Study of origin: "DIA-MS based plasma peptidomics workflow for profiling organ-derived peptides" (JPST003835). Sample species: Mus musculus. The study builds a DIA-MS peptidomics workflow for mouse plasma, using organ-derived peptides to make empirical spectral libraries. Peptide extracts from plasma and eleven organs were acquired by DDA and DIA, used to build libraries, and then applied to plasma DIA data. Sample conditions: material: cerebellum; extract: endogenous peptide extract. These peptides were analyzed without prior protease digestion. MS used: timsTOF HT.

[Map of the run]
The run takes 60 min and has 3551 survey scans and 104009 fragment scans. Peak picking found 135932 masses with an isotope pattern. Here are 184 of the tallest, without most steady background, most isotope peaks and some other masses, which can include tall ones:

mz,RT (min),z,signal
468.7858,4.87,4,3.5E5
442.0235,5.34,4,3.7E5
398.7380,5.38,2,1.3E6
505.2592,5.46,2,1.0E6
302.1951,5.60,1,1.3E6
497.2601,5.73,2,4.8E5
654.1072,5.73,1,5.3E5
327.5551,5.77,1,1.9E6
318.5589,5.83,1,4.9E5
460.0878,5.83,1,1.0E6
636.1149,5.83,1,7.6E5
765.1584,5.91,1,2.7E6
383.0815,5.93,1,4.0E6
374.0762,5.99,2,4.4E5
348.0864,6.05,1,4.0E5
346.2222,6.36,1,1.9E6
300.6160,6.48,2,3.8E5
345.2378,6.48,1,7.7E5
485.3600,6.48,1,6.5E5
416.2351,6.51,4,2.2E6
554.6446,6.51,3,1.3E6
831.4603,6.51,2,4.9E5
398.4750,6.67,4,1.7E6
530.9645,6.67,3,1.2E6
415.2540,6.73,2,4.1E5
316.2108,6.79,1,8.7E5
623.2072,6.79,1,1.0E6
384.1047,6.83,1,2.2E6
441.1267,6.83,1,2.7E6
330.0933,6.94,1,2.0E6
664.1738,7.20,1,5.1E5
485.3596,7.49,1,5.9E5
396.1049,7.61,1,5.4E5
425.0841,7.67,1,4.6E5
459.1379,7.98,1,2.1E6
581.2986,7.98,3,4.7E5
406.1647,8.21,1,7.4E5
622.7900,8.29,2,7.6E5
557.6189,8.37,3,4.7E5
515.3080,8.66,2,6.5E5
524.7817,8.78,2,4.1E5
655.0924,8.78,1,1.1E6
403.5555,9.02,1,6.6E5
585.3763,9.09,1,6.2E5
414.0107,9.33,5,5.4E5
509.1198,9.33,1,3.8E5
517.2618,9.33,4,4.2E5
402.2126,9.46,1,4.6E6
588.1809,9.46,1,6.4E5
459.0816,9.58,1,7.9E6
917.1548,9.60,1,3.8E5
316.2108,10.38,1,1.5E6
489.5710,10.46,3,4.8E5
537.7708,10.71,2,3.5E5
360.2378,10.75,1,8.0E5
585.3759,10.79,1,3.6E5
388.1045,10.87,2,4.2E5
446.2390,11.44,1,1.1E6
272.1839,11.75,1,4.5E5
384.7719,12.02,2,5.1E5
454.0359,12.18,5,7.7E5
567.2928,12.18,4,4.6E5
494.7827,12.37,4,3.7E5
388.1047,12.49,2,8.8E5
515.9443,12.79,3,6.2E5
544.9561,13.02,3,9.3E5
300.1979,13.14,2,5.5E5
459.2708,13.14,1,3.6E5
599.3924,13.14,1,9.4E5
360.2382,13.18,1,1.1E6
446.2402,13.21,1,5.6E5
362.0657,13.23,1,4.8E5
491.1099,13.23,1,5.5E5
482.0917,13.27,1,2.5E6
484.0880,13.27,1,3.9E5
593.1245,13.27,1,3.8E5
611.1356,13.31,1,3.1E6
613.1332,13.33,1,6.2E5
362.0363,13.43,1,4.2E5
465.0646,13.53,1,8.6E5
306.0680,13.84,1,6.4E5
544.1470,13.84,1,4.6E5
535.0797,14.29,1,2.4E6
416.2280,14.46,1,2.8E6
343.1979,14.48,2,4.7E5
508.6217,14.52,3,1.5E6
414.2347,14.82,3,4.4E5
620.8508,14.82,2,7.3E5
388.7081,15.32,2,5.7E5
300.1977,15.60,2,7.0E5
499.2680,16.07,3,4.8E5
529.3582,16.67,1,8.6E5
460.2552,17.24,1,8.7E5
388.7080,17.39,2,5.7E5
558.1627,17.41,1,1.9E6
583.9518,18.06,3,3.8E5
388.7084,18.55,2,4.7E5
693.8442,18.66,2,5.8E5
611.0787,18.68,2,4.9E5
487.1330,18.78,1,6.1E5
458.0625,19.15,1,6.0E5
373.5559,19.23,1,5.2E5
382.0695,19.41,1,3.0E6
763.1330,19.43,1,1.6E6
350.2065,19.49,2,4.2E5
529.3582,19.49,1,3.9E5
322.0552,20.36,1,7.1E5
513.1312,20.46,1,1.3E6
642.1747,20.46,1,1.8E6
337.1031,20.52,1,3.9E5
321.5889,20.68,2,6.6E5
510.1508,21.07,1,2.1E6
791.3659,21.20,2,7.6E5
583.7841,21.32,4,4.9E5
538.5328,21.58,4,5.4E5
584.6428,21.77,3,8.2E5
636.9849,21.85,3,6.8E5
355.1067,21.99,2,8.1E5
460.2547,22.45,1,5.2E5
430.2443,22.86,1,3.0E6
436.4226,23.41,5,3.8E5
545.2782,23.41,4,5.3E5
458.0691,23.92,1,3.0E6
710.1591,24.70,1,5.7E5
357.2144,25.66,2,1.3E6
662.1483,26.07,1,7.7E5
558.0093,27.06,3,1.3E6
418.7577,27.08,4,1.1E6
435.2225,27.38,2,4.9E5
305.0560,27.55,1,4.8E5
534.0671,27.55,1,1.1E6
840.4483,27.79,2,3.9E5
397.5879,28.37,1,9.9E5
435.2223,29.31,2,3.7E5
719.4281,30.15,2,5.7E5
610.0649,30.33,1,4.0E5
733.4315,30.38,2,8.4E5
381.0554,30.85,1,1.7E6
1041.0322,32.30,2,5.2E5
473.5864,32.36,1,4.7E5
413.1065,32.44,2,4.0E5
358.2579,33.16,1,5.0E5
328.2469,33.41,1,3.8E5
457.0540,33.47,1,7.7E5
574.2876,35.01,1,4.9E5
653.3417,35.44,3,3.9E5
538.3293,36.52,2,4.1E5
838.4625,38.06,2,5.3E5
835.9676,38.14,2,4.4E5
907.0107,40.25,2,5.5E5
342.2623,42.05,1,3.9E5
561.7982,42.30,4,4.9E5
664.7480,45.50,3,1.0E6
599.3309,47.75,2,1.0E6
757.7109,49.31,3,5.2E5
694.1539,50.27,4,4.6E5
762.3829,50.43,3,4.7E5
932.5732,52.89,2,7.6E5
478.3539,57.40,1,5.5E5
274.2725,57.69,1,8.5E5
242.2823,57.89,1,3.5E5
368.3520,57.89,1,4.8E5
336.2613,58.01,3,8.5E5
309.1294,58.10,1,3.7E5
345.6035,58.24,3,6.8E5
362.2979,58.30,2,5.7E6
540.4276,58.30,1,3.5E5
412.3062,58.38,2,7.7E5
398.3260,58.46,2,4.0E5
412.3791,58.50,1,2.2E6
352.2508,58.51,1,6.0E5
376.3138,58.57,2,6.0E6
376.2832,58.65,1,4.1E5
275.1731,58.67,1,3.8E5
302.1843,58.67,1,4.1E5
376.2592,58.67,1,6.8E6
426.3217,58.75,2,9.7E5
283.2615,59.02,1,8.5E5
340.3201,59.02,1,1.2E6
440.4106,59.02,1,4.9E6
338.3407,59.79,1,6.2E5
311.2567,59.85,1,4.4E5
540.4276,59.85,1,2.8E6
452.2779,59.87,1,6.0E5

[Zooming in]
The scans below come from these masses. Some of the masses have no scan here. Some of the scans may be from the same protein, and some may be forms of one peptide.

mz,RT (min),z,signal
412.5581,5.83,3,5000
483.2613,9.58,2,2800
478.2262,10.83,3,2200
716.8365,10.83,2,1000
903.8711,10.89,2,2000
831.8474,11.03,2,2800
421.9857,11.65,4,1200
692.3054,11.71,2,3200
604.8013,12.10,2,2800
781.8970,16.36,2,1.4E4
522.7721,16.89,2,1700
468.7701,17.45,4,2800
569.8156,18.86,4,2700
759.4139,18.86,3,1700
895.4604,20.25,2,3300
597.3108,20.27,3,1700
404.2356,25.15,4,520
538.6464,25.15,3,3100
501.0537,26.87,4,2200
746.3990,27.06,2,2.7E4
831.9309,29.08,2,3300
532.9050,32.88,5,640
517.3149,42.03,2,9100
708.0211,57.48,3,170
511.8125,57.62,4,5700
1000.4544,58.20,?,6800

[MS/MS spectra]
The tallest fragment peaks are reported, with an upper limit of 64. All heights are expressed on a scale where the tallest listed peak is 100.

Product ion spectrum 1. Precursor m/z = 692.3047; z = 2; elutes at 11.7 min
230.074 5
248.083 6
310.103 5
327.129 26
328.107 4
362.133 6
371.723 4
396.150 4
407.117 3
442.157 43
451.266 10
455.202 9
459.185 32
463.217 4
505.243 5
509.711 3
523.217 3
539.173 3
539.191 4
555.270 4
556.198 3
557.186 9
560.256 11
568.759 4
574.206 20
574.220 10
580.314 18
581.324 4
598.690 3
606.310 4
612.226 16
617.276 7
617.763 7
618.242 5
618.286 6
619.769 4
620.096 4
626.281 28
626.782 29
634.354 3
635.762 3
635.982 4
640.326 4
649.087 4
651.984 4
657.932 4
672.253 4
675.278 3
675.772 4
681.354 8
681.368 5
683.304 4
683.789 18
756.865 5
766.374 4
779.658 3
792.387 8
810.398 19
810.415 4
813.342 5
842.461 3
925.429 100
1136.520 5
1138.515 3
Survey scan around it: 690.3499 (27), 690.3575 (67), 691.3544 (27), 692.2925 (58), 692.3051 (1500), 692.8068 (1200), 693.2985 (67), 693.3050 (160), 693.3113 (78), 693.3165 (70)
Sequence: LSIHETEDPNDN
Confidence: confident
Protein: Sodium/potassium-transporting ATPase subunit alpha-3 (Atp1a3, Q6PIC6)
Marked peaks: b8 (925.429), y4-NH3 (442.157), y4 (459.185), b11²⁺+i (626.782), b11²⁺ (626.281), internal DPN (327.129), y5 (574.206), b7 (810.398), b5 (580.314), p-NH3²⁺ (683.789), b10-NH3²⁺ (560.256), b4 (451.266), y5-NH3 (557.186), b7-H2O (792.387), b6 (681.354), b11-NH3²⁺ (617.763), b11-H2O²⁺ (617.276), y2 (248.083), y3 (362.133), y2-H2O (230.074), b10 (1136.520), b10²⁺ (568.759), p-H2O²⁺ (683.304), b8²⁺ (463.217), y5-H2O (556.198), y11²⁺ (635.762)

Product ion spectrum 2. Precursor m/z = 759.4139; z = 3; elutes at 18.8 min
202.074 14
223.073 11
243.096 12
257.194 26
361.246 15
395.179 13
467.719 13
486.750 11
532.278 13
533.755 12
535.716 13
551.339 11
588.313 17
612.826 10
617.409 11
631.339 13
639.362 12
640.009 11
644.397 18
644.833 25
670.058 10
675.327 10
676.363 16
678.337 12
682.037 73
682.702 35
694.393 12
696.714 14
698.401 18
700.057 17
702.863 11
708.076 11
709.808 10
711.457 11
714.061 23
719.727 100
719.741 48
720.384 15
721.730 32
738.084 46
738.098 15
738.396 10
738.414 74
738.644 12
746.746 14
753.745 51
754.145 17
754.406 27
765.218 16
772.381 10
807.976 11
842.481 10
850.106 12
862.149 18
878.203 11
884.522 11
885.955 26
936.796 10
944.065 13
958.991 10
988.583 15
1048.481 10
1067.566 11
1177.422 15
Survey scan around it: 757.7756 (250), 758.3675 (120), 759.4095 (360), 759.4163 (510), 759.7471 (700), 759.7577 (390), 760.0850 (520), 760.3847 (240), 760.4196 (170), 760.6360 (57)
Sequence: (ac)-AEM(ox)GSKGVTAGKIASNVQKKLT
Confidence: probable
Protein: Myc box-dependent-interacting protein 1 (Bin1, O08539)
Marked peaks: p-CH4SO³⁺+i (738.414), p-NH3³⁺ (753.745), p-CH4SO³⁺ (738.084), y21³⁺ (721.730), b18-NH3²⁺ (885.955), b13²⁺ (644.833), y3 (361.246), y9 (988.583), y19²⁺ (944.065), b2 (243.096), y10²⁺ (551.339), y5 (617.409), y16²⁺ (807.976), b16-NH3²⁺ (772.381)

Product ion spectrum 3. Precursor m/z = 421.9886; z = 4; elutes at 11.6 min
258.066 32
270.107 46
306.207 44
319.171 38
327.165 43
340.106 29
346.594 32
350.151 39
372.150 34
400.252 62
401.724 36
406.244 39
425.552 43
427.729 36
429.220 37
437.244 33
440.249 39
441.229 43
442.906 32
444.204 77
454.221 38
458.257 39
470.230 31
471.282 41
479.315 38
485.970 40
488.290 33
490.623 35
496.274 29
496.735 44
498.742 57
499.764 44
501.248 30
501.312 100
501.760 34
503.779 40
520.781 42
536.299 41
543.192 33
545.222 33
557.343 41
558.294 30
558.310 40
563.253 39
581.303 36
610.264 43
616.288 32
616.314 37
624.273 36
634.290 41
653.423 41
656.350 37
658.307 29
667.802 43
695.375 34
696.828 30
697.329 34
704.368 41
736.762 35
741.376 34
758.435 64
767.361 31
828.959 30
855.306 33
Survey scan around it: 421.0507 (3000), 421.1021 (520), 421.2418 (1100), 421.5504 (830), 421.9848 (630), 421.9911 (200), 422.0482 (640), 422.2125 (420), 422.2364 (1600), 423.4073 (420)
Sequence: TDKLIIENQEKPRT
Confidence: possible
Protein: LYR motif-containing protein 4 (Lyrm4, Q8K215), if the peptide is right
Marked peaks: y4 (501.312), b3-H2O (327.165), b4-NH3 (441.229), b4 (458.257), b4-H2O (440.249), y7-H2O²⁺ (427.729), y6-NH3 (741.376), y8²⁺ (501.248)

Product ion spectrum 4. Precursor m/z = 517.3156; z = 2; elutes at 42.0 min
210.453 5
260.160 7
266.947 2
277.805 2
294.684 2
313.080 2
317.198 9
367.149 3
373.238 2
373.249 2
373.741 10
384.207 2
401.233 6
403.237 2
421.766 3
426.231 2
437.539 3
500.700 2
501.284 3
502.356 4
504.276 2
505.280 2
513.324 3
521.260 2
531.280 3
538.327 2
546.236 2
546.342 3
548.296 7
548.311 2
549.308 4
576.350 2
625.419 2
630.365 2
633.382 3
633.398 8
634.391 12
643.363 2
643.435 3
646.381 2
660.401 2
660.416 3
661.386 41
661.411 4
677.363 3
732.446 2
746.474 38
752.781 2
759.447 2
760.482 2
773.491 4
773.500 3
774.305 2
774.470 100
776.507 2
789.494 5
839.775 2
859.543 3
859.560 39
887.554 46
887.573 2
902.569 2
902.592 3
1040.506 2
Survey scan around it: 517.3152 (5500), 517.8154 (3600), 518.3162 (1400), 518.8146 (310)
Sequence: MIRFILIQ
Confidence: confident
Protein: AP-2 complex subunit sigma (Ap2s1, P62743)
Marked peaks: b6 (774.470), b7 (887.554), b5 (661.386), a7 (859.560), a6 (746.474), y5 (633.398), b4 (548.296), y2 (260.160), b3 (401.233), y6 (789.494), b4-NH3 (531.280), y7 (902.592), b3-NH3 (384.207), y3 (373.249), a3 (373.238)

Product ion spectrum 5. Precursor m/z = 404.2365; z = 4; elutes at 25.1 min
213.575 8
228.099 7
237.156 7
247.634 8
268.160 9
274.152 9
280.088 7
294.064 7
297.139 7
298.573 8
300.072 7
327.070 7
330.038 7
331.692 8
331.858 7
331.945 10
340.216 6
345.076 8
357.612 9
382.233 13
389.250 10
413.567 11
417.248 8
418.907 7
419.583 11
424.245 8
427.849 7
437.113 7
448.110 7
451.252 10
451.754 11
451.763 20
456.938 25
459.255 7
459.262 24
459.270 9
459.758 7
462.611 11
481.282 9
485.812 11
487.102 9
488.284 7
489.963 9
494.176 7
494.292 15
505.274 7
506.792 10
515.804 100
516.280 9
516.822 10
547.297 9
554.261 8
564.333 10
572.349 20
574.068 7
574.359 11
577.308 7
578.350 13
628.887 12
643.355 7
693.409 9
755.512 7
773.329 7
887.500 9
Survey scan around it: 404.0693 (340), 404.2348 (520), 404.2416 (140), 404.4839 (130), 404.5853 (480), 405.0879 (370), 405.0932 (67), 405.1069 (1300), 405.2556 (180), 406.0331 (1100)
Sequence: EVELLKIERRSEL
Confidence: probable
Protein: Peptidyl-prolyl cis-trans isomerase FKBP2 (Fkbp2, P45878)
Marked peaks: y8²⁺ (515.804), y9²⁺ (572.349), y10²⁺ (628.887), y7²⁺ (451.754), y11³⁺ (462.611), y8-H2O²⁺ (506.792), y11²⁺ (693.409), y5-NH3 (643.355)

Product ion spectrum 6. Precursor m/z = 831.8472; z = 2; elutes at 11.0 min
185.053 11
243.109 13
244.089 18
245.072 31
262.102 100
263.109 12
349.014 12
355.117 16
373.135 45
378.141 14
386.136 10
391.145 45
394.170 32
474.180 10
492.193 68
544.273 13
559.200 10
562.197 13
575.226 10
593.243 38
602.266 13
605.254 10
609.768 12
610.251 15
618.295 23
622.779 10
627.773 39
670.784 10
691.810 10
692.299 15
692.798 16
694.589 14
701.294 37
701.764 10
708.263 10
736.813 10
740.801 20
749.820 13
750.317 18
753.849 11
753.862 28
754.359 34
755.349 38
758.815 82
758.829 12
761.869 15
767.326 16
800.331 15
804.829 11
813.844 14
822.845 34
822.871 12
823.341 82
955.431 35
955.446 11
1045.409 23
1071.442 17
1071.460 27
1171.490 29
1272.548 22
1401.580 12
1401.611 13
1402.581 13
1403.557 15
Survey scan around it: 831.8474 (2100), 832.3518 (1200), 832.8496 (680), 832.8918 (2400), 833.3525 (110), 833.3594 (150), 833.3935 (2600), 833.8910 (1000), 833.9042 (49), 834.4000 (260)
Sequence: FDNQIHEADTTEDQ
Confidence: confident
Protein: Sodium/potassium-transporting ATPase subunit alpha-3 (Atp1a3, Q6PIC6) (or a close relative)
Marked peaks: y2 (262.102), b13²⁺ (758.815), p-NH3²⁺ (823.341), y4 (492.193), y3 (391.145), y3-H2O (373.135), b11-H2O²⁺ (627.773), y5 (593.243), b6 (755.349), b12²⁺ (701.294), b8 (955.431), p-H2O²⁺ (822.845), y2-NH3 (245.072), b10 (1171.490), y9 (1045.409), b5 (618.295), b11 (1272.548), y2-H2O (244.089), b13-H2O²⁺+i (750.317), b12-NH3²⁺ (692.798), b12-H2O²⁺ (692.299), b13-H2O²⁺ (749.820), b12+i (1402.581), internal NQ (243.109), b12 (1401.580), y6 (708.263), y4-H2O (474.180), y5-H2O (575.226)

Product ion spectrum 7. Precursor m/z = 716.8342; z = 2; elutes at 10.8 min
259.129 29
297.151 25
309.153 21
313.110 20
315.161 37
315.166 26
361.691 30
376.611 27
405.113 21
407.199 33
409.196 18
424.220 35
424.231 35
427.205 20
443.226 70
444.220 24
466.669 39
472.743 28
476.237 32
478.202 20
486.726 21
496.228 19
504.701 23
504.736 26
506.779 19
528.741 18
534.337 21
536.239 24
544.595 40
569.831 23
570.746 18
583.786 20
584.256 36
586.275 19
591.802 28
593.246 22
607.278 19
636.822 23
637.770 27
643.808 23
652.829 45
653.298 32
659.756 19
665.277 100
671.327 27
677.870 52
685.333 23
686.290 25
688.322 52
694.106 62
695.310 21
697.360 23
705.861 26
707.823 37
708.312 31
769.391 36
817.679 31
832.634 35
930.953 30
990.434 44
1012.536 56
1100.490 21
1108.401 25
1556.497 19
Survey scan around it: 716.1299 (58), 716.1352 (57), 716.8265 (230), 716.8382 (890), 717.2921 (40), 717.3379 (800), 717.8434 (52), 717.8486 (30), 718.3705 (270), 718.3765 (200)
Sequence: GKEQPLDEEMKE
Confidence: confident
Protein: Sodium/potassium-transporting ATPase subunit alpha-3 (Atp1a3, Q6PIC6)
Marked peaks: y5 (665.277), b4 (443.226), y11²⁺ (688.322), y8 (990.434), p-H2O²⁺ (707.823), internal PLDEE (584.256), y3 (407.199), p-NH3²⁺ (708.312), y2-NH3 (259.129), b3 (315.166), b9-H2O²⁺ (504.736), b3-H2O (297.151), y4 (536.239), y8-H2O²⁺ (486.726), y9-H2O (1100.490), b10-NH3²⁺ (570.746)

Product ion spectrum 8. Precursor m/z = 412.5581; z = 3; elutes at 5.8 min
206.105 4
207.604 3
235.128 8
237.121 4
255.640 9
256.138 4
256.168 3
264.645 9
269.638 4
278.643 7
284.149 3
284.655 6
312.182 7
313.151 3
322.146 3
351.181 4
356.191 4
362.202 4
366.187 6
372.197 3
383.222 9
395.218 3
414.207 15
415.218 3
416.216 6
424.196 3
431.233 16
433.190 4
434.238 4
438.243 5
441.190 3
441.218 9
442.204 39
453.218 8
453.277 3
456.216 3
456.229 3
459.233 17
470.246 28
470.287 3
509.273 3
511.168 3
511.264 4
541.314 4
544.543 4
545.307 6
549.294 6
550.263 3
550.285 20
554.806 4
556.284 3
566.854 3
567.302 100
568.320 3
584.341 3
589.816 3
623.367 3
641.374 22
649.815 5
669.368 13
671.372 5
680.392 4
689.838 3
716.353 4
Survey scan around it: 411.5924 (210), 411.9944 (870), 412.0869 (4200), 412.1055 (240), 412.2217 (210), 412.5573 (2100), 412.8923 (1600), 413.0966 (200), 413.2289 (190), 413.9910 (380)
Sequence: SPQRSLSAPRH
Confidence: probable
Protein: POM121 membrane glycoprotein-like 12 (Pom121l12, A0A1B0GSJ4)
Marked peaks: y5 (567.302), a6 (641.374), b6 (669.368), b4²⁺ (235.128), y2 (312.182), b5²⁺ (278.643), y5-H2O (549.294), y6 (680.392), b5-H2O²⁺ (269.638), internal QRS (372.197), y5²⁺ (284.149), y5-NH3 (550.263), b5 (556.284), b3 (313.151)

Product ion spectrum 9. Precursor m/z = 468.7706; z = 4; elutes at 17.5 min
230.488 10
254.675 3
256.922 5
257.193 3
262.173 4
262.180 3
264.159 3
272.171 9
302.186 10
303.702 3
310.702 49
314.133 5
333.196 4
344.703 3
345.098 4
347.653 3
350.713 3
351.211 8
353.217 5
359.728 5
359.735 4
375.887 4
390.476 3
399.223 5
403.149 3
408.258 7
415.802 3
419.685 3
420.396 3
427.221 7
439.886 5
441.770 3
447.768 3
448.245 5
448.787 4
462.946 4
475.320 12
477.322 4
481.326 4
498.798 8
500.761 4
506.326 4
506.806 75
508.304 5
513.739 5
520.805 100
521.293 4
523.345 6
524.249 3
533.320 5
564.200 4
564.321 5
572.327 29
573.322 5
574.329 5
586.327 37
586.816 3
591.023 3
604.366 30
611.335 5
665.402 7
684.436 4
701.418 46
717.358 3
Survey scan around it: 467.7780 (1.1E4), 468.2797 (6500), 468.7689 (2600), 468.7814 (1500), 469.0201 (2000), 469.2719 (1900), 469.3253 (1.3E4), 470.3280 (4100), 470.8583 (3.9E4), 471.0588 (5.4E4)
Sequence: RLPRPPPPEMPESLKK
Confidence: probable
Protein: Solute carrier family 25 member 3 (Slc25a3, Q8VEM8)
Marked peaks: b9²⁺ (520.805), b5²⁺ (310.702), y6 (701.418), b10²⁺ (586.327), y5 (604.366), y4 (475.320), b5-NH3²⁺ (302.186), b7³⁺ (272.171), y6²⁺ (351.211), internal PESL (427.221), b4 (523.345), internal PES (314.133), b4-NH3 (506.326), b6-NH3²⁺ (350.713), b8-NH3²⁺ (447.768), b4²⁺ (262.180)

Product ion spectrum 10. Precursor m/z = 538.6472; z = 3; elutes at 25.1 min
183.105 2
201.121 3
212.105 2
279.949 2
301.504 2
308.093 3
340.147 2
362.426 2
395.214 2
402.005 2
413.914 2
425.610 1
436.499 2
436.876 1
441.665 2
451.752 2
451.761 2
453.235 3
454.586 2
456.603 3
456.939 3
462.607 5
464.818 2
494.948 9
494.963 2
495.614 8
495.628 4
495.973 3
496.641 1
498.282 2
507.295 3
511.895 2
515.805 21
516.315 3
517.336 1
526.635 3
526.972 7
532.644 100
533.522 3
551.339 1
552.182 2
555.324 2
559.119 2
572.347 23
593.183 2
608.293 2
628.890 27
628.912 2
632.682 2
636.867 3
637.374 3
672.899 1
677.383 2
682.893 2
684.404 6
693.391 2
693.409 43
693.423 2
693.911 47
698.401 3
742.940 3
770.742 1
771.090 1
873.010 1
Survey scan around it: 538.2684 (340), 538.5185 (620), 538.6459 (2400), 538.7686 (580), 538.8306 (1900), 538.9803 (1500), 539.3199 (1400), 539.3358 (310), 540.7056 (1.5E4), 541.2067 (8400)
Same neutral mass as scan 5, in a different charge state and at about the same time. The peaks in common include scan 5's y7²⁺, y8²⁺, y9²⁺, y10²⁺, y11²⁺ and y11³⁺.
Sequence: EVELLKIERRSEL
Confidence: confident
Protein: Peptidyl-prolyl cis-trans isomerase FKBP2 (Fkbp2, P45878)
Marked peaks: p-H2O³⁺ (532.644), y11²⁺+i (693.911), y11²⁺ (693.409), y10²⁺ (628.890), y9²⁺ (572.347), y8²⁺ (515.805), y11-H2O²⁺ (684.404), y11³⁺ (462.607), y12³⁺ (495.628), y12²⁺ (742.940), b4-H2O (453.235), a2 (201.121), y8-NH3²⁺ (507.295), y7²⁺ (451.761), y6²⁺ (395.214), b3-H2O (340.147)

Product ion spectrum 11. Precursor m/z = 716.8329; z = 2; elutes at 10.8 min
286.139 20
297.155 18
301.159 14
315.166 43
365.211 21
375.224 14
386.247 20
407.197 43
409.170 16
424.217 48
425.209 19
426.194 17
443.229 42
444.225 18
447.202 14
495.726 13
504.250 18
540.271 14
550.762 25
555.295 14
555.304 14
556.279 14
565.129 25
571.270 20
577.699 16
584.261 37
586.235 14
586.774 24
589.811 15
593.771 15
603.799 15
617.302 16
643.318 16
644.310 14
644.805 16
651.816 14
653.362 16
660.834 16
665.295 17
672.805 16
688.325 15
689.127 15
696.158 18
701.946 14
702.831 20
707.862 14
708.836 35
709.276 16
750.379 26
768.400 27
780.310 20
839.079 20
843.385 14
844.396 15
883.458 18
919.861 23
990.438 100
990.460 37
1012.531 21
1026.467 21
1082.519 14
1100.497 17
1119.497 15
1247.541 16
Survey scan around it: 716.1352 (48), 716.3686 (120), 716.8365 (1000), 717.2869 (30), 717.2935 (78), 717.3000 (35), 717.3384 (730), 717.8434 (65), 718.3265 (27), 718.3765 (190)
Same precursor as scan 7 and at about the same time. Recurring here: scan 7's b3, b4, y3, y8 and y11²⁺.
Sequence: GKEQPLDEEMKE
Confidence: confident
Protein: Sodium/potassium-transporting ATPase subunit alpha-3 (Atp1a3, Q6PIC6)
Marked peaks: y8 (990.438), y3 (407.197), b3 (315.166), b4 (443.229), b7 (768.400), b7-H2O (750.379), b9 (1026.467), y6 (780.310), b4-H2O (425.209), b3-H2O (297.155), b4-NH3 (426.194), y9-H2O (1100.497), b11²⁺ (643.318), b6 (653.362), y10 (1247.541), y11²⁺ (688.325), y7²⁺ (447.202), b5 (540.271), y8²⁺ (495.726)

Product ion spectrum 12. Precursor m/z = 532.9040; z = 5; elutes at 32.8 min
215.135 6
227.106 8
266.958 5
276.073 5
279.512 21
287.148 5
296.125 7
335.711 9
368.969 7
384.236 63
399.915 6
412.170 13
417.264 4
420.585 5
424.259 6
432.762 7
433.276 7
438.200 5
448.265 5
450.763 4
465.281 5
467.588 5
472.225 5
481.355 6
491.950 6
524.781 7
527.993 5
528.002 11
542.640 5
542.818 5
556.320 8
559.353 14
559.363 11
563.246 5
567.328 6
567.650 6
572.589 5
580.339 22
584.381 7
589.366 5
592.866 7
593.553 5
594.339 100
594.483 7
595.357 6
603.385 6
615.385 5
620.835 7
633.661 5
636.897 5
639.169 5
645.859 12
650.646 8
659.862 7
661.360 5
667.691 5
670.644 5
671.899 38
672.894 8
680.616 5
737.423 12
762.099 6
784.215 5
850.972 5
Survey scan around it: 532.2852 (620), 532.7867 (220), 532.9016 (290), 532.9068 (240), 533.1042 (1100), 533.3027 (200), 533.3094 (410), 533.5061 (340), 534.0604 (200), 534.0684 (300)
Sequence: FRLPRPPPPEMPESLKKKLGLTE
Confidence: probable
Protein: Solute carrier family 25 member 3 (Slc25a3, Q8VEM8)
Marked peaks: b10²⁺ (594.339), b6²⁺ (384.236), y12²⁺ (671.899), y13²⁺ (737.423), b5²⁺ (335.711), b7²⁺ (432.762), b11²⁺ (659.862), y13³⁺ (491.950), b7-NH3²⁺ (424.259), b2-NH3 (287.148), y12³⁺ (448.265), b3 (417.264)

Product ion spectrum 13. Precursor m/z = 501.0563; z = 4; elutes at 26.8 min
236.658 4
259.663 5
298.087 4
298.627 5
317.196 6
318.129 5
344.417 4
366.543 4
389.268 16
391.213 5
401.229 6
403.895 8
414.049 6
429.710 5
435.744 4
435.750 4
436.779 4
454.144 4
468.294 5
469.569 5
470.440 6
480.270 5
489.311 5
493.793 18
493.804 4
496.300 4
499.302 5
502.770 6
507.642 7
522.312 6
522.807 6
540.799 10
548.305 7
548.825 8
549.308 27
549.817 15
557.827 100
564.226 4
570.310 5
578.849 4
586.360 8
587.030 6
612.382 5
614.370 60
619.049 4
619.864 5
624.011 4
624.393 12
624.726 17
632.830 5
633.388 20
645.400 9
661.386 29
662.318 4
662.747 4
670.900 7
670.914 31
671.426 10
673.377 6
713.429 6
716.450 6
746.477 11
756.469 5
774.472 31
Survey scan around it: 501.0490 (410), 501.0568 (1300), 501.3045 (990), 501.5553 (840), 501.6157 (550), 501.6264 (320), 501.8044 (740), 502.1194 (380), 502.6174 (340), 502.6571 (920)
Relative to scan 4, the neutral mass is about 967.58 Da heavier. Shared peaks include scan 4's b3, b4, b5 and b6.
Sequence: MIRFILIQNRAGKTRLA
Confidence: confident
Protein: AP-2 complex subunit sigma (Ap2s1, P62743)
Marked peaks: y10²⁺ (557.827), y11²⁺ (614.370), y12²⁺ (670.914), b6 (774.472), b5 (661.386), y10-NH3²⁺ (549.308), a5 (633.388), y9²⁺ (493.793), a6 (746.477), y6 (645.400), y15³⁺ (586.360), y10-H2O²⁺ (548.825), b4 (548.305), y7 (716.450), b3 (401.229), b6-H2O (756.469), b8-H2O²⁺ (499.302), y16⁴⁺ (468.294), y8²⁺ (436.779)

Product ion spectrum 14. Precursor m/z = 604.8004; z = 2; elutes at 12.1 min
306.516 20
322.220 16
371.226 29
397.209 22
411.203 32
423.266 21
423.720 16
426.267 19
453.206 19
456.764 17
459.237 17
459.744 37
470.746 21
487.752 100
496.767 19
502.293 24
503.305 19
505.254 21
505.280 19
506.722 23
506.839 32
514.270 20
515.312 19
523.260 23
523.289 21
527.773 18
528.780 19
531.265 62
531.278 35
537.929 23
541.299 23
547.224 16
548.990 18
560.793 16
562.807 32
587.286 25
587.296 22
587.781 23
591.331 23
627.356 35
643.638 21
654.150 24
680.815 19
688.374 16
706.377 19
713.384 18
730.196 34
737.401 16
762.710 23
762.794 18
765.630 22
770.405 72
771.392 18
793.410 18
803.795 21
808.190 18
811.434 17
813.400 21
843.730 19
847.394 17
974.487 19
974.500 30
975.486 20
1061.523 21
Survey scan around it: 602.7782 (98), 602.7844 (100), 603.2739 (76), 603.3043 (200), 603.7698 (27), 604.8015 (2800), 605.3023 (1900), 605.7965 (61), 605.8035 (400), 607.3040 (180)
Sequence: FSGFGSTKKSY
Confidence: confident
Protein: Zinc finger matrin-type protein 2 (Zmat2, Q9CPW7)
Marked peaks: y9²⁺ (487.752), y7 (770.405), y10²⁺ (531.265), y9 (974.500), y3 (397.209), b10-H2O²⁺ (505.254), y10 (1061.523), b9²⁺ (470.746), b10²⁺ (514.270), y6 (713.384), y8²⁺ (459.237)

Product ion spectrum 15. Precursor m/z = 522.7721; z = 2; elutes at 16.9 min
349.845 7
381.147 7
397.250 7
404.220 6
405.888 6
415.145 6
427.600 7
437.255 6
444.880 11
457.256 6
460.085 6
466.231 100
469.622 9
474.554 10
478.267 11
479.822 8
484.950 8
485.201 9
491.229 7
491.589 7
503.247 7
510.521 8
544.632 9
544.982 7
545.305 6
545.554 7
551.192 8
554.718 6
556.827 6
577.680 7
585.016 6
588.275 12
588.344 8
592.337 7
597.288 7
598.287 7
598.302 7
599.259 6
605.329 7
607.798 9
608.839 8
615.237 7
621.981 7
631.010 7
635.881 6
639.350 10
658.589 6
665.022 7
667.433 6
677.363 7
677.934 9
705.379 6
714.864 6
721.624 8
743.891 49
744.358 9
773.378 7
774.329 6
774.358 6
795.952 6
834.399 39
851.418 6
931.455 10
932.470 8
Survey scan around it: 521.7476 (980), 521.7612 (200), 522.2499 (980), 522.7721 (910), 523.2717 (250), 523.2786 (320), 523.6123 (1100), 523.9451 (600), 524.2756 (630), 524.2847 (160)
Sequence: LPEEQFPKG
Confidence: probable
Protein: Sodium/potassium-transporting ATPase subunit alpha-3 (Atp1a3, Q6PIC6)
Marked peaks: y8²⁺ (466.231), y7 (834.399), y8 (931.455), b6 (744.358), b5 (597.288)

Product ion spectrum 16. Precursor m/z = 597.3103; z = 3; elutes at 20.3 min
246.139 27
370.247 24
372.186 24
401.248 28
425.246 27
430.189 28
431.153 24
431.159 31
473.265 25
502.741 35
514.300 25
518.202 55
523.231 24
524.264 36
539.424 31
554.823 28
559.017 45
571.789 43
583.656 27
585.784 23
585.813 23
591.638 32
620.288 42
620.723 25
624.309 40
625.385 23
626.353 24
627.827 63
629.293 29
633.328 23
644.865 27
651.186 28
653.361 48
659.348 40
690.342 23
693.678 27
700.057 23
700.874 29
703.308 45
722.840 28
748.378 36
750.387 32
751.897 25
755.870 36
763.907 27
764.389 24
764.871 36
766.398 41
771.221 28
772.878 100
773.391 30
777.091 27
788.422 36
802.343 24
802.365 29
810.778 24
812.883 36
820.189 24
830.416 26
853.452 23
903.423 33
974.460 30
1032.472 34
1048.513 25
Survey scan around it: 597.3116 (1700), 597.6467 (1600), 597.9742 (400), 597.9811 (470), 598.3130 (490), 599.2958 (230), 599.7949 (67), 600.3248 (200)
Sequence: (ac)-AEMGSKGVTAGKIASNVQ
Confidence: probable
Protein: Myc box-dependent-interacting protein 1 (Bin1, O08539)
Marked peaks: b13-H2O²⁺ (627.827), b7 (703.308), b9 (903.423), p-NH3³⁺ (591.638), b4 (431.159), b10 (974.460), y4-NH3 (430.189), y17-NH3²⁺ (830.416), internal ASNV (372.186), internal AGKI (370.247)

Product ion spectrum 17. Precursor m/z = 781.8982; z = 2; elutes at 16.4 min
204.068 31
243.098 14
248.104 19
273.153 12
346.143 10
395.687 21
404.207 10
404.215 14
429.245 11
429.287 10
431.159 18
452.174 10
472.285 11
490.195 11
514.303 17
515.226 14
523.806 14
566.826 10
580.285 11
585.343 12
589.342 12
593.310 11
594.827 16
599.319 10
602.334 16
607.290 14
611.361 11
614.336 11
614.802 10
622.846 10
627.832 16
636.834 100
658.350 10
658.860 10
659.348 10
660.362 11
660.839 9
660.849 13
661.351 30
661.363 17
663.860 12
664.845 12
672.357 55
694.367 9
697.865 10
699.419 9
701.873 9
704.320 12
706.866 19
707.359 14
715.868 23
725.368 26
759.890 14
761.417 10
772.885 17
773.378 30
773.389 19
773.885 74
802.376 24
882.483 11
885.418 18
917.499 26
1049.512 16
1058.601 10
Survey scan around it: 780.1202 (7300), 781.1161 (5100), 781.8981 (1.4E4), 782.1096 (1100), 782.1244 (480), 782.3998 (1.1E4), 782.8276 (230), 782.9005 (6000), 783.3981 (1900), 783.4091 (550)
Sequence: (ac)-AEMGSKGVTAGKIASN
Confidence: confident
Protein: Myc box-dependent-interacting protein 1 (Bin1, O08539)
Marked peaks: b13²⁺ (636.834), b14²⁺ (672.357), p-NH3²⁺ (773.378), y15²⁺ (725.368), y10 (917.499), b8 (802.376), b15²⁺ (715.868), b15-H2O²⁺ (706.866), p-H2O²⁺+i (773.389), b4 (431.159), b9-H2O (885.418), y5-H2O (514.303), p-H2O²⁺ (772.885), b13-H2O²⁺ (627.832), b2 (243.098), b15-NH3²⁺ (707.359), y4 (404.215), y14²⁺ (660.849), internal GSK (273.153), b12²⁺ (580.285), y7 (660.362), y8 (761.417), a3 (346.143), y12²⁺ (566.826)

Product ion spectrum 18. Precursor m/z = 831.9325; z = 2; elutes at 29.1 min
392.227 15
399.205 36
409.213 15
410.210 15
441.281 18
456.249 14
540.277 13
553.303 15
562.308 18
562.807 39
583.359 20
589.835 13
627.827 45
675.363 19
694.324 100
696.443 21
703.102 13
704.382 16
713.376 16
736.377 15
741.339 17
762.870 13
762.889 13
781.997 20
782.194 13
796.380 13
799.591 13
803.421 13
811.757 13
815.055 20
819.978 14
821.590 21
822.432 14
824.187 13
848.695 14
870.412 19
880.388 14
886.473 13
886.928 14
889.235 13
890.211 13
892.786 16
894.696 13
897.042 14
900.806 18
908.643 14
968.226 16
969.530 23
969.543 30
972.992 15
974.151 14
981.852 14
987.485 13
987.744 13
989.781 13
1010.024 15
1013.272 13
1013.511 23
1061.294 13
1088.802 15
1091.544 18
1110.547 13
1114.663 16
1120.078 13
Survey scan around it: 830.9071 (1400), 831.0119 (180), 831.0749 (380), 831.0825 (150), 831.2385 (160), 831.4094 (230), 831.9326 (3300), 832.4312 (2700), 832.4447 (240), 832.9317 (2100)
Sequence: LAGAKAALDGTPGMIGYG
Confidence: probable
Protein: Dihydropteridine reductase (Qdpr, Q8BVI4)
Marked peaks: y7 (694.324), b14²⁺ (627.827), internal PGMI (399.205), b11 (969.530), b8 (696.443), b7 (583.359), b15-H2O²⁺ (675.363), b5 (441.281), b13²⁺ (562.308), b16-NH3²⁺ (704.382), y4 (409.213), b13-H2O²⁺ (553.303)

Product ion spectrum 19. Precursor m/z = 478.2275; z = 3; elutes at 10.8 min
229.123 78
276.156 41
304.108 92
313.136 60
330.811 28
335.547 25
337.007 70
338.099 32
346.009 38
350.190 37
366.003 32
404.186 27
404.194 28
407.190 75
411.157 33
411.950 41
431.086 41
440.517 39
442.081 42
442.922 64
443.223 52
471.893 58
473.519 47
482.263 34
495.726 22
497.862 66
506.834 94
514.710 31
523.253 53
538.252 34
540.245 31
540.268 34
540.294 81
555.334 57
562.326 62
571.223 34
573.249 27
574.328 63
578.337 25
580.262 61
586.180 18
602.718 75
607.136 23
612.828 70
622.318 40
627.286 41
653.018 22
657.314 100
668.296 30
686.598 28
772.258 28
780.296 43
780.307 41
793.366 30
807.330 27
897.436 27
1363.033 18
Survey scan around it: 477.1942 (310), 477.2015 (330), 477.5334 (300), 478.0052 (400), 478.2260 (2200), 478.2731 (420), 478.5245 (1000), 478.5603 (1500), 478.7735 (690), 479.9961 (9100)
Same neutral mass as scan 11, in a different charge state and at about the same time. Shared peaks include that scan's b4, b5, y3, y6 and y8²⁺.
Sequence: GKEQPLDEEMKE
Confidence: probable
Protein: Sodium/potassium-transporting ATPase subunit alpha-3 (Atp1a3, Q6PIC6)
Marked peaks: y3 (407.190), b5-NH3 (523.253), b4 (443.223), y6 (780.307), y2 (276.156), b5 (540.268), b8 (897.436), y8²⁺ (495.726)

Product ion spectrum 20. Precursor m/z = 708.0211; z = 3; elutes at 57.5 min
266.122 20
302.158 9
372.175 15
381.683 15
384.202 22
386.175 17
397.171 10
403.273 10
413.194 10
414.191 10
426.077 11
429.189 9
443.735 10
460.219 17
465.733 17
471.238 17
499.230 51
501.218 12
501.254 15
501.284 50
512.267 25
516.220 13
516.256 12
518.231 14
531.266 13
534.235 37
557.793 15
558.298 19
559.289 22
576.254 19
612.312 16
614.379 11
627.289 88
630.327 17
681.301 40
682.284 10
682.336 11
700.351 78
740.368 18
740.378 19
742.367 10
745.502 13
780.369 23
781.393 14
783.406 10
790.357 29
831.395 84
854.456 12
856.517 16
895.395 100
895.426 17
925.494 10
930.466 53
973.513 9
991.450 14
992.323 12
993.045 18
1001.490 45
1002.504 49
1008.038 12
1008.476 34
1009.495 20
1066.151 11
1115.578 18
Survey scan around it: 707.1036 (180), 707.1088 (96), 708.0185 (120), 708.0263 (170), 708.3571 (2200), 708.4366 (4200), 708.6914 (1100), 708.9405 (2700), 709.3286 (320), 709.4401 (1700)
Sequence: (ac)-SELEKAMVALIDVFHQYS
Confidence: confident
Protein: Protein S100-B (S100b, P50114)
Marked peaks: y7 (895.395), b7 (831.395), b6 (700.351), b8 (930.466), internal DVFH (499.230), b9 (1001.490), y5 (681.301), y4 (534.235), y8 (1008.476), y6 (780.369), internal VFH (384.202), b10²⁺+i (558.298), internal FHQY (576.254), b8²⁺ (465.733), internal EKAM (460.219), b9²⁺ (501.254), b10²⁺ (557.793), b3 (372.175), y6-H2O²⁺ (381.683), y8-NH3 (991.450), y4-H2O (516.220), b4 (501.218), b15-H2O²⁺ (854.456), b6-H2O (682.336), y3 (397.171), internal FHQ (413.194), internal HQY (429.189)

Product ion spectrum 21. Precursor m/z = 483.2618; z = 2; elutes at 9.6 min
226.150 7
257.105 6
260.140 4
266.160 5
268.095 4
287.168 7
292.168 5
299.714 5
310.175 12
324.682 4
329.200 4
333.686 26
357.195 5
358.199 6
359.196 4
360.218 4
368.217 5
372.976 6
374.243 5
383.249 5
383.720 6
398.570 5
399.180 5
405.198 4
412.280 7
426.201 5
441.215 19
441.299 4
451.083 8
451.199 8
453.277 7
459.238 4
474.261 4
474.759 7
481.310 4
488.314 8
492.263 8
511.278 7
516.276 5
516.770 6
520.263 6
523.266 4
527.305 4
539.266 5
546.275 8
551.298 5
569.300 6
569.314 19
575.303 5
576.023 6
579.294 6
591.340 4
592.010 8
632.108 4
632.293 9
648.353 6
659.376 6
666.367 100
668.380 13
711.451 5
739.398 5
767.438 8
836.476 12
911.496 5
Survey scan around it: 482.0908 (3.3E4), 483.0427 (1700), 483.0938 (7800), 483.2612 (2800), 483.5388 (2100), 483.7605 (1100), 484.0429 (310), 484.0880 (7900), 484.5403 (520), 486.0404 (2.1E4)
Sequence: EAVPKMYK
Confidence: confident
Protein: Solute carrier family 25 member 3 (Slc25a3, Q8VEM8)
Marked peaks: y5 (666.367), y5²⁺ (333.686), y3 (441.215), y4 (569.314), y2 (310.175), y7 (836.476), internal PKMY (520.263), y2-H2O (292.168), y4-H2O (551.298), internal PKM (357.195), p-H2O²⁺ (474.261)

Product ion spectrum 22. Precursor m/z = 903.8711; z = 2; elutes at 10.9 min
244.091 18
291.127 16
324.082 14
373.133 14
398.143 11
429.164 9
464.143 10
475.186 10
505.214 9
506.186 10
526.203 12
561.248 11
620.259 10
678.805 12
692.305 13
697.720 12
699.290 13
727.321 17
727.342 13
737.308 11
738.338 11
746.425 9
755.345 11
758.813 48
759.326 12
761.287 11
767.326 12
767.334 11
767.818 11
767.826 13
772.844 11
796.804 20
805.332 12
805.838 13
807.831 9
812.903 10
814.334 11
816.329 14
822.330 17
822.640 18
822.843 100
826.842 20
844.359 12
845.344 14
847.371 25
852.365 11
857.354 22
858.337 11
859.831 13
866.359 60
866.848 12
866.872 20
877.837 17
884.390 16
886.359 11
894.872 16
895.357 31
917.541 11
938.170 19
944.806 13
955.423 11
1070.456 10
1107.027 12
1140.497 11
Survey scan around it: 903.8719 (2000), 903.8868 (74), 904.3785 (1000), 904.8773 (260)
Compared with scan 6, this peptide measures about 144.05 Da heavier. Recurring here: scan 6's b6, b8 and b13²⁺.
Sequence: FDNQIHEADTTEDQSG
Confidence: confident
Protein: Sodium/potassium-transporting ATPase subunit alpha-3 (Atp1a3, Q6PIC6) (or a close relative)
Marked peaks: b14²⁺ (822.843), b15²⁺ (866.359), b13²⁺ (758.813), p-NH3²⁺ (895.357), b15-H2O²⁺ (857.354), b7 (884.390), p-H2O²⁺ (894.872), y3 (291.127), internal EDQ (373.133), b8 (955.423), b14-NH3²⁺ (814.334), b6 (755.345), b9 (1070.456)

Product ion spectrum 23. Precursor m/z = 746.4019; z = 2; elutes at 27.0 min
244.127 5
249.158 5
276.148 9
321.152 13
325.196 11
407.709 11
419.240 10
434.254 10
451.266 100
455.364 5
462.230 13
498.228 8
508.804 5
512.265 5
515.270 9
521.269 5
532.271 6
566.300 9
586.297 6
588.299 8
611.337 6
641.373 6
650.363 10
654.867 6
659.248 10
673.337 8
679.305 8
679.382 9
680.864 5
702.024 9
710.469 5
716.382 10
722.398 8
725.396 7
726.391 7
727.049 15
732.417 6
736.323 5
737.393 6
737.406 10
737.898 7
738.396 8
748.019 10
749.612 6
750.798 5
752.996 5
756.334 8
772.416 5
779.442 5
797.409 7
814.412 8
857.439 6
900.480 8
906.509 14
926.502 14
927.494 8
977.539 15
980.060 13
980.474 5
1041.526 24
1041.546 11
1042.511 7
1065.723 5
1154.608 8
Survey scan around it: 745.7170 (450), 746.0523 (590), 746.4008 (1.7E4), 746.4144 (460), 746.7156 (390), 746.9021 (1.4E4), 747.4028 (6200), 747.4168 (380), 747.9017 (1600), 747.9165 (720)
Sequence: (ac)-AASSRAQVLDLYR
Confidence: confident
Protein: LYR motif-containing protein 4 (Lyrm4, Q8K215)
Marked peaks: y3 (451.266), b10 (1041.526), y8 (977.539), b9 (926.502), y7 (906.509), y2-NH3 (321.152), y5 (679.382), y4 (566.300), b11 (1154.608), b5-NH3 (498.228), p-NH3²⁺+i (738.396), p-NH3²⁺ (737.898), p-H2O²⁺ (737.393), b6 (586.297), a3 (244.127), y12-H2O²⁺ (680.864), b10-H2O²⁺ (512.265), b10²⁺ (521.269)

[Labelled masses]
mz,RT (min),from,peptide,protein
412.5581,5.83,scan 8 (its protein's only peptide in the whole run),SPQRSLSAPRH,Pom121l12 (rests on one peptide)
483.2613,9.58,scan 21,EAVPKMYK,Slc25a3
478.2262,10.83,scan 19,GKEQPLDEEMKE,Atp1a3
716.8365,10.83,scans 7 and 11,GKEQPLDEEMKE,Atp1a3
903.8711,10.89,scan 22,FDNQIHEADTTEDQSG,Atp1a3 (or a close relative)
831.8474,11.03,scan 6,FDNQIHEADTTEDQ,Atp1a3 (or a close relative)
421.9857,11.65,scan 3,TDKLIIENQEKPRT (uncertain),"Lyrm4, if the peptide is right"
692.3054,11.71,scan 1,LSIHETEDPNDN,Atp1a3
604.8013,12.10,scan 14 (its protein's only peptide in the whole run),FSGFGSTKKSY,Zmat2 (rests on one peptide)
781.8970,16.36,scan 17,(ac)-AEMGSKGVTAGKIASN,Bin1
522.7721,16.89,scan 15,LPEEQFPKG,Atp1a3
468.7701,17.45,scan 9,RLPRPPPPEMPESLKK,Slc25a3
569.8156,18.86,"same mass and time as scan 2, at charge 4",(ac)-AEM(ox)GSKGVTAGKIASNVQKKLT,Bin1
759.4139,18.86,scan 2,(ac)-AEM(ox)GSKGVTAGKIASNVQKKLT,Bin1
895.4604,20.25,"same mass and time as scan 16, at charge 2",(ac)-AEMGSKGVTAGKIASNVQ,Bin1
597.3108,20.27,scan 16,(ac)-AEMGSKGVTAGKIASNVQ,Bin1
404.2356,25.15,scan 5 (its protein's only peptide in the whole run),EVELLKIERRSEL,Fkbp2 (rests on one peptide)
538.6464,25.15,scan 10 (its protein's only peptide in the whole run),EVELLKIERRSEL,Fkbp2 (rests on one peptide)
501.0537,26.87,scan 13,MIRFILIQNRAGKTRLA,Ap2s1
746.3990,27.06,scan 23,(ac)-AASSRAQVLDLYR,Lyrm4
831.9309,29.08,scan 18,LAGAKAALDGTPGMIGYG,Qdpr
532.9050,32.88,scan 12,FRLPRPPPPEMPESLKKKLGLTE,Slc25a3
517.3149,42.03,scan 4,MIRFILIQ,Ap2s1
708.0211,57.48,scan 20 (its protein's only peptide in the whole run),(ac)-SELEKAMVALIDVFHQYS,S100b (rests on one peptide)
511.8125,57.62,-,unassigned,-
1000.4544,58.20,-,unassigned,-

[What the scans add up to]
- Scans 1, 6, 7, 11, 15, 19 and 22: 5 peptides of Sodium/potassium-transporting ATPase subunit alpha-3 (Atp1a3, Q6PIC6). These scans cover residues 383-398, 480-491, 515-526 and 550-558 of its 1013 residues. 2 of the peptides could also come from a close relative.
- Scans 2, 16 and 17: 3 peptides of Myc box-dependent-interacting protein 1 (Bin1, O08539). These scans cover residues 2-23 of its 588 residues.
- Scans 4 and 13: 2 peptides of AP-2 complex subunit sigma (Ap2s1, P62743). These scans cover residues 1-17 of its 142 residues.
- Scans 9, 12 and 21: 3 peptides of Solute carrier family 25 member 3 (Slc25a3, Q8VEM8). These scans cover residues 197-204 and 335-357 of its 357 residues.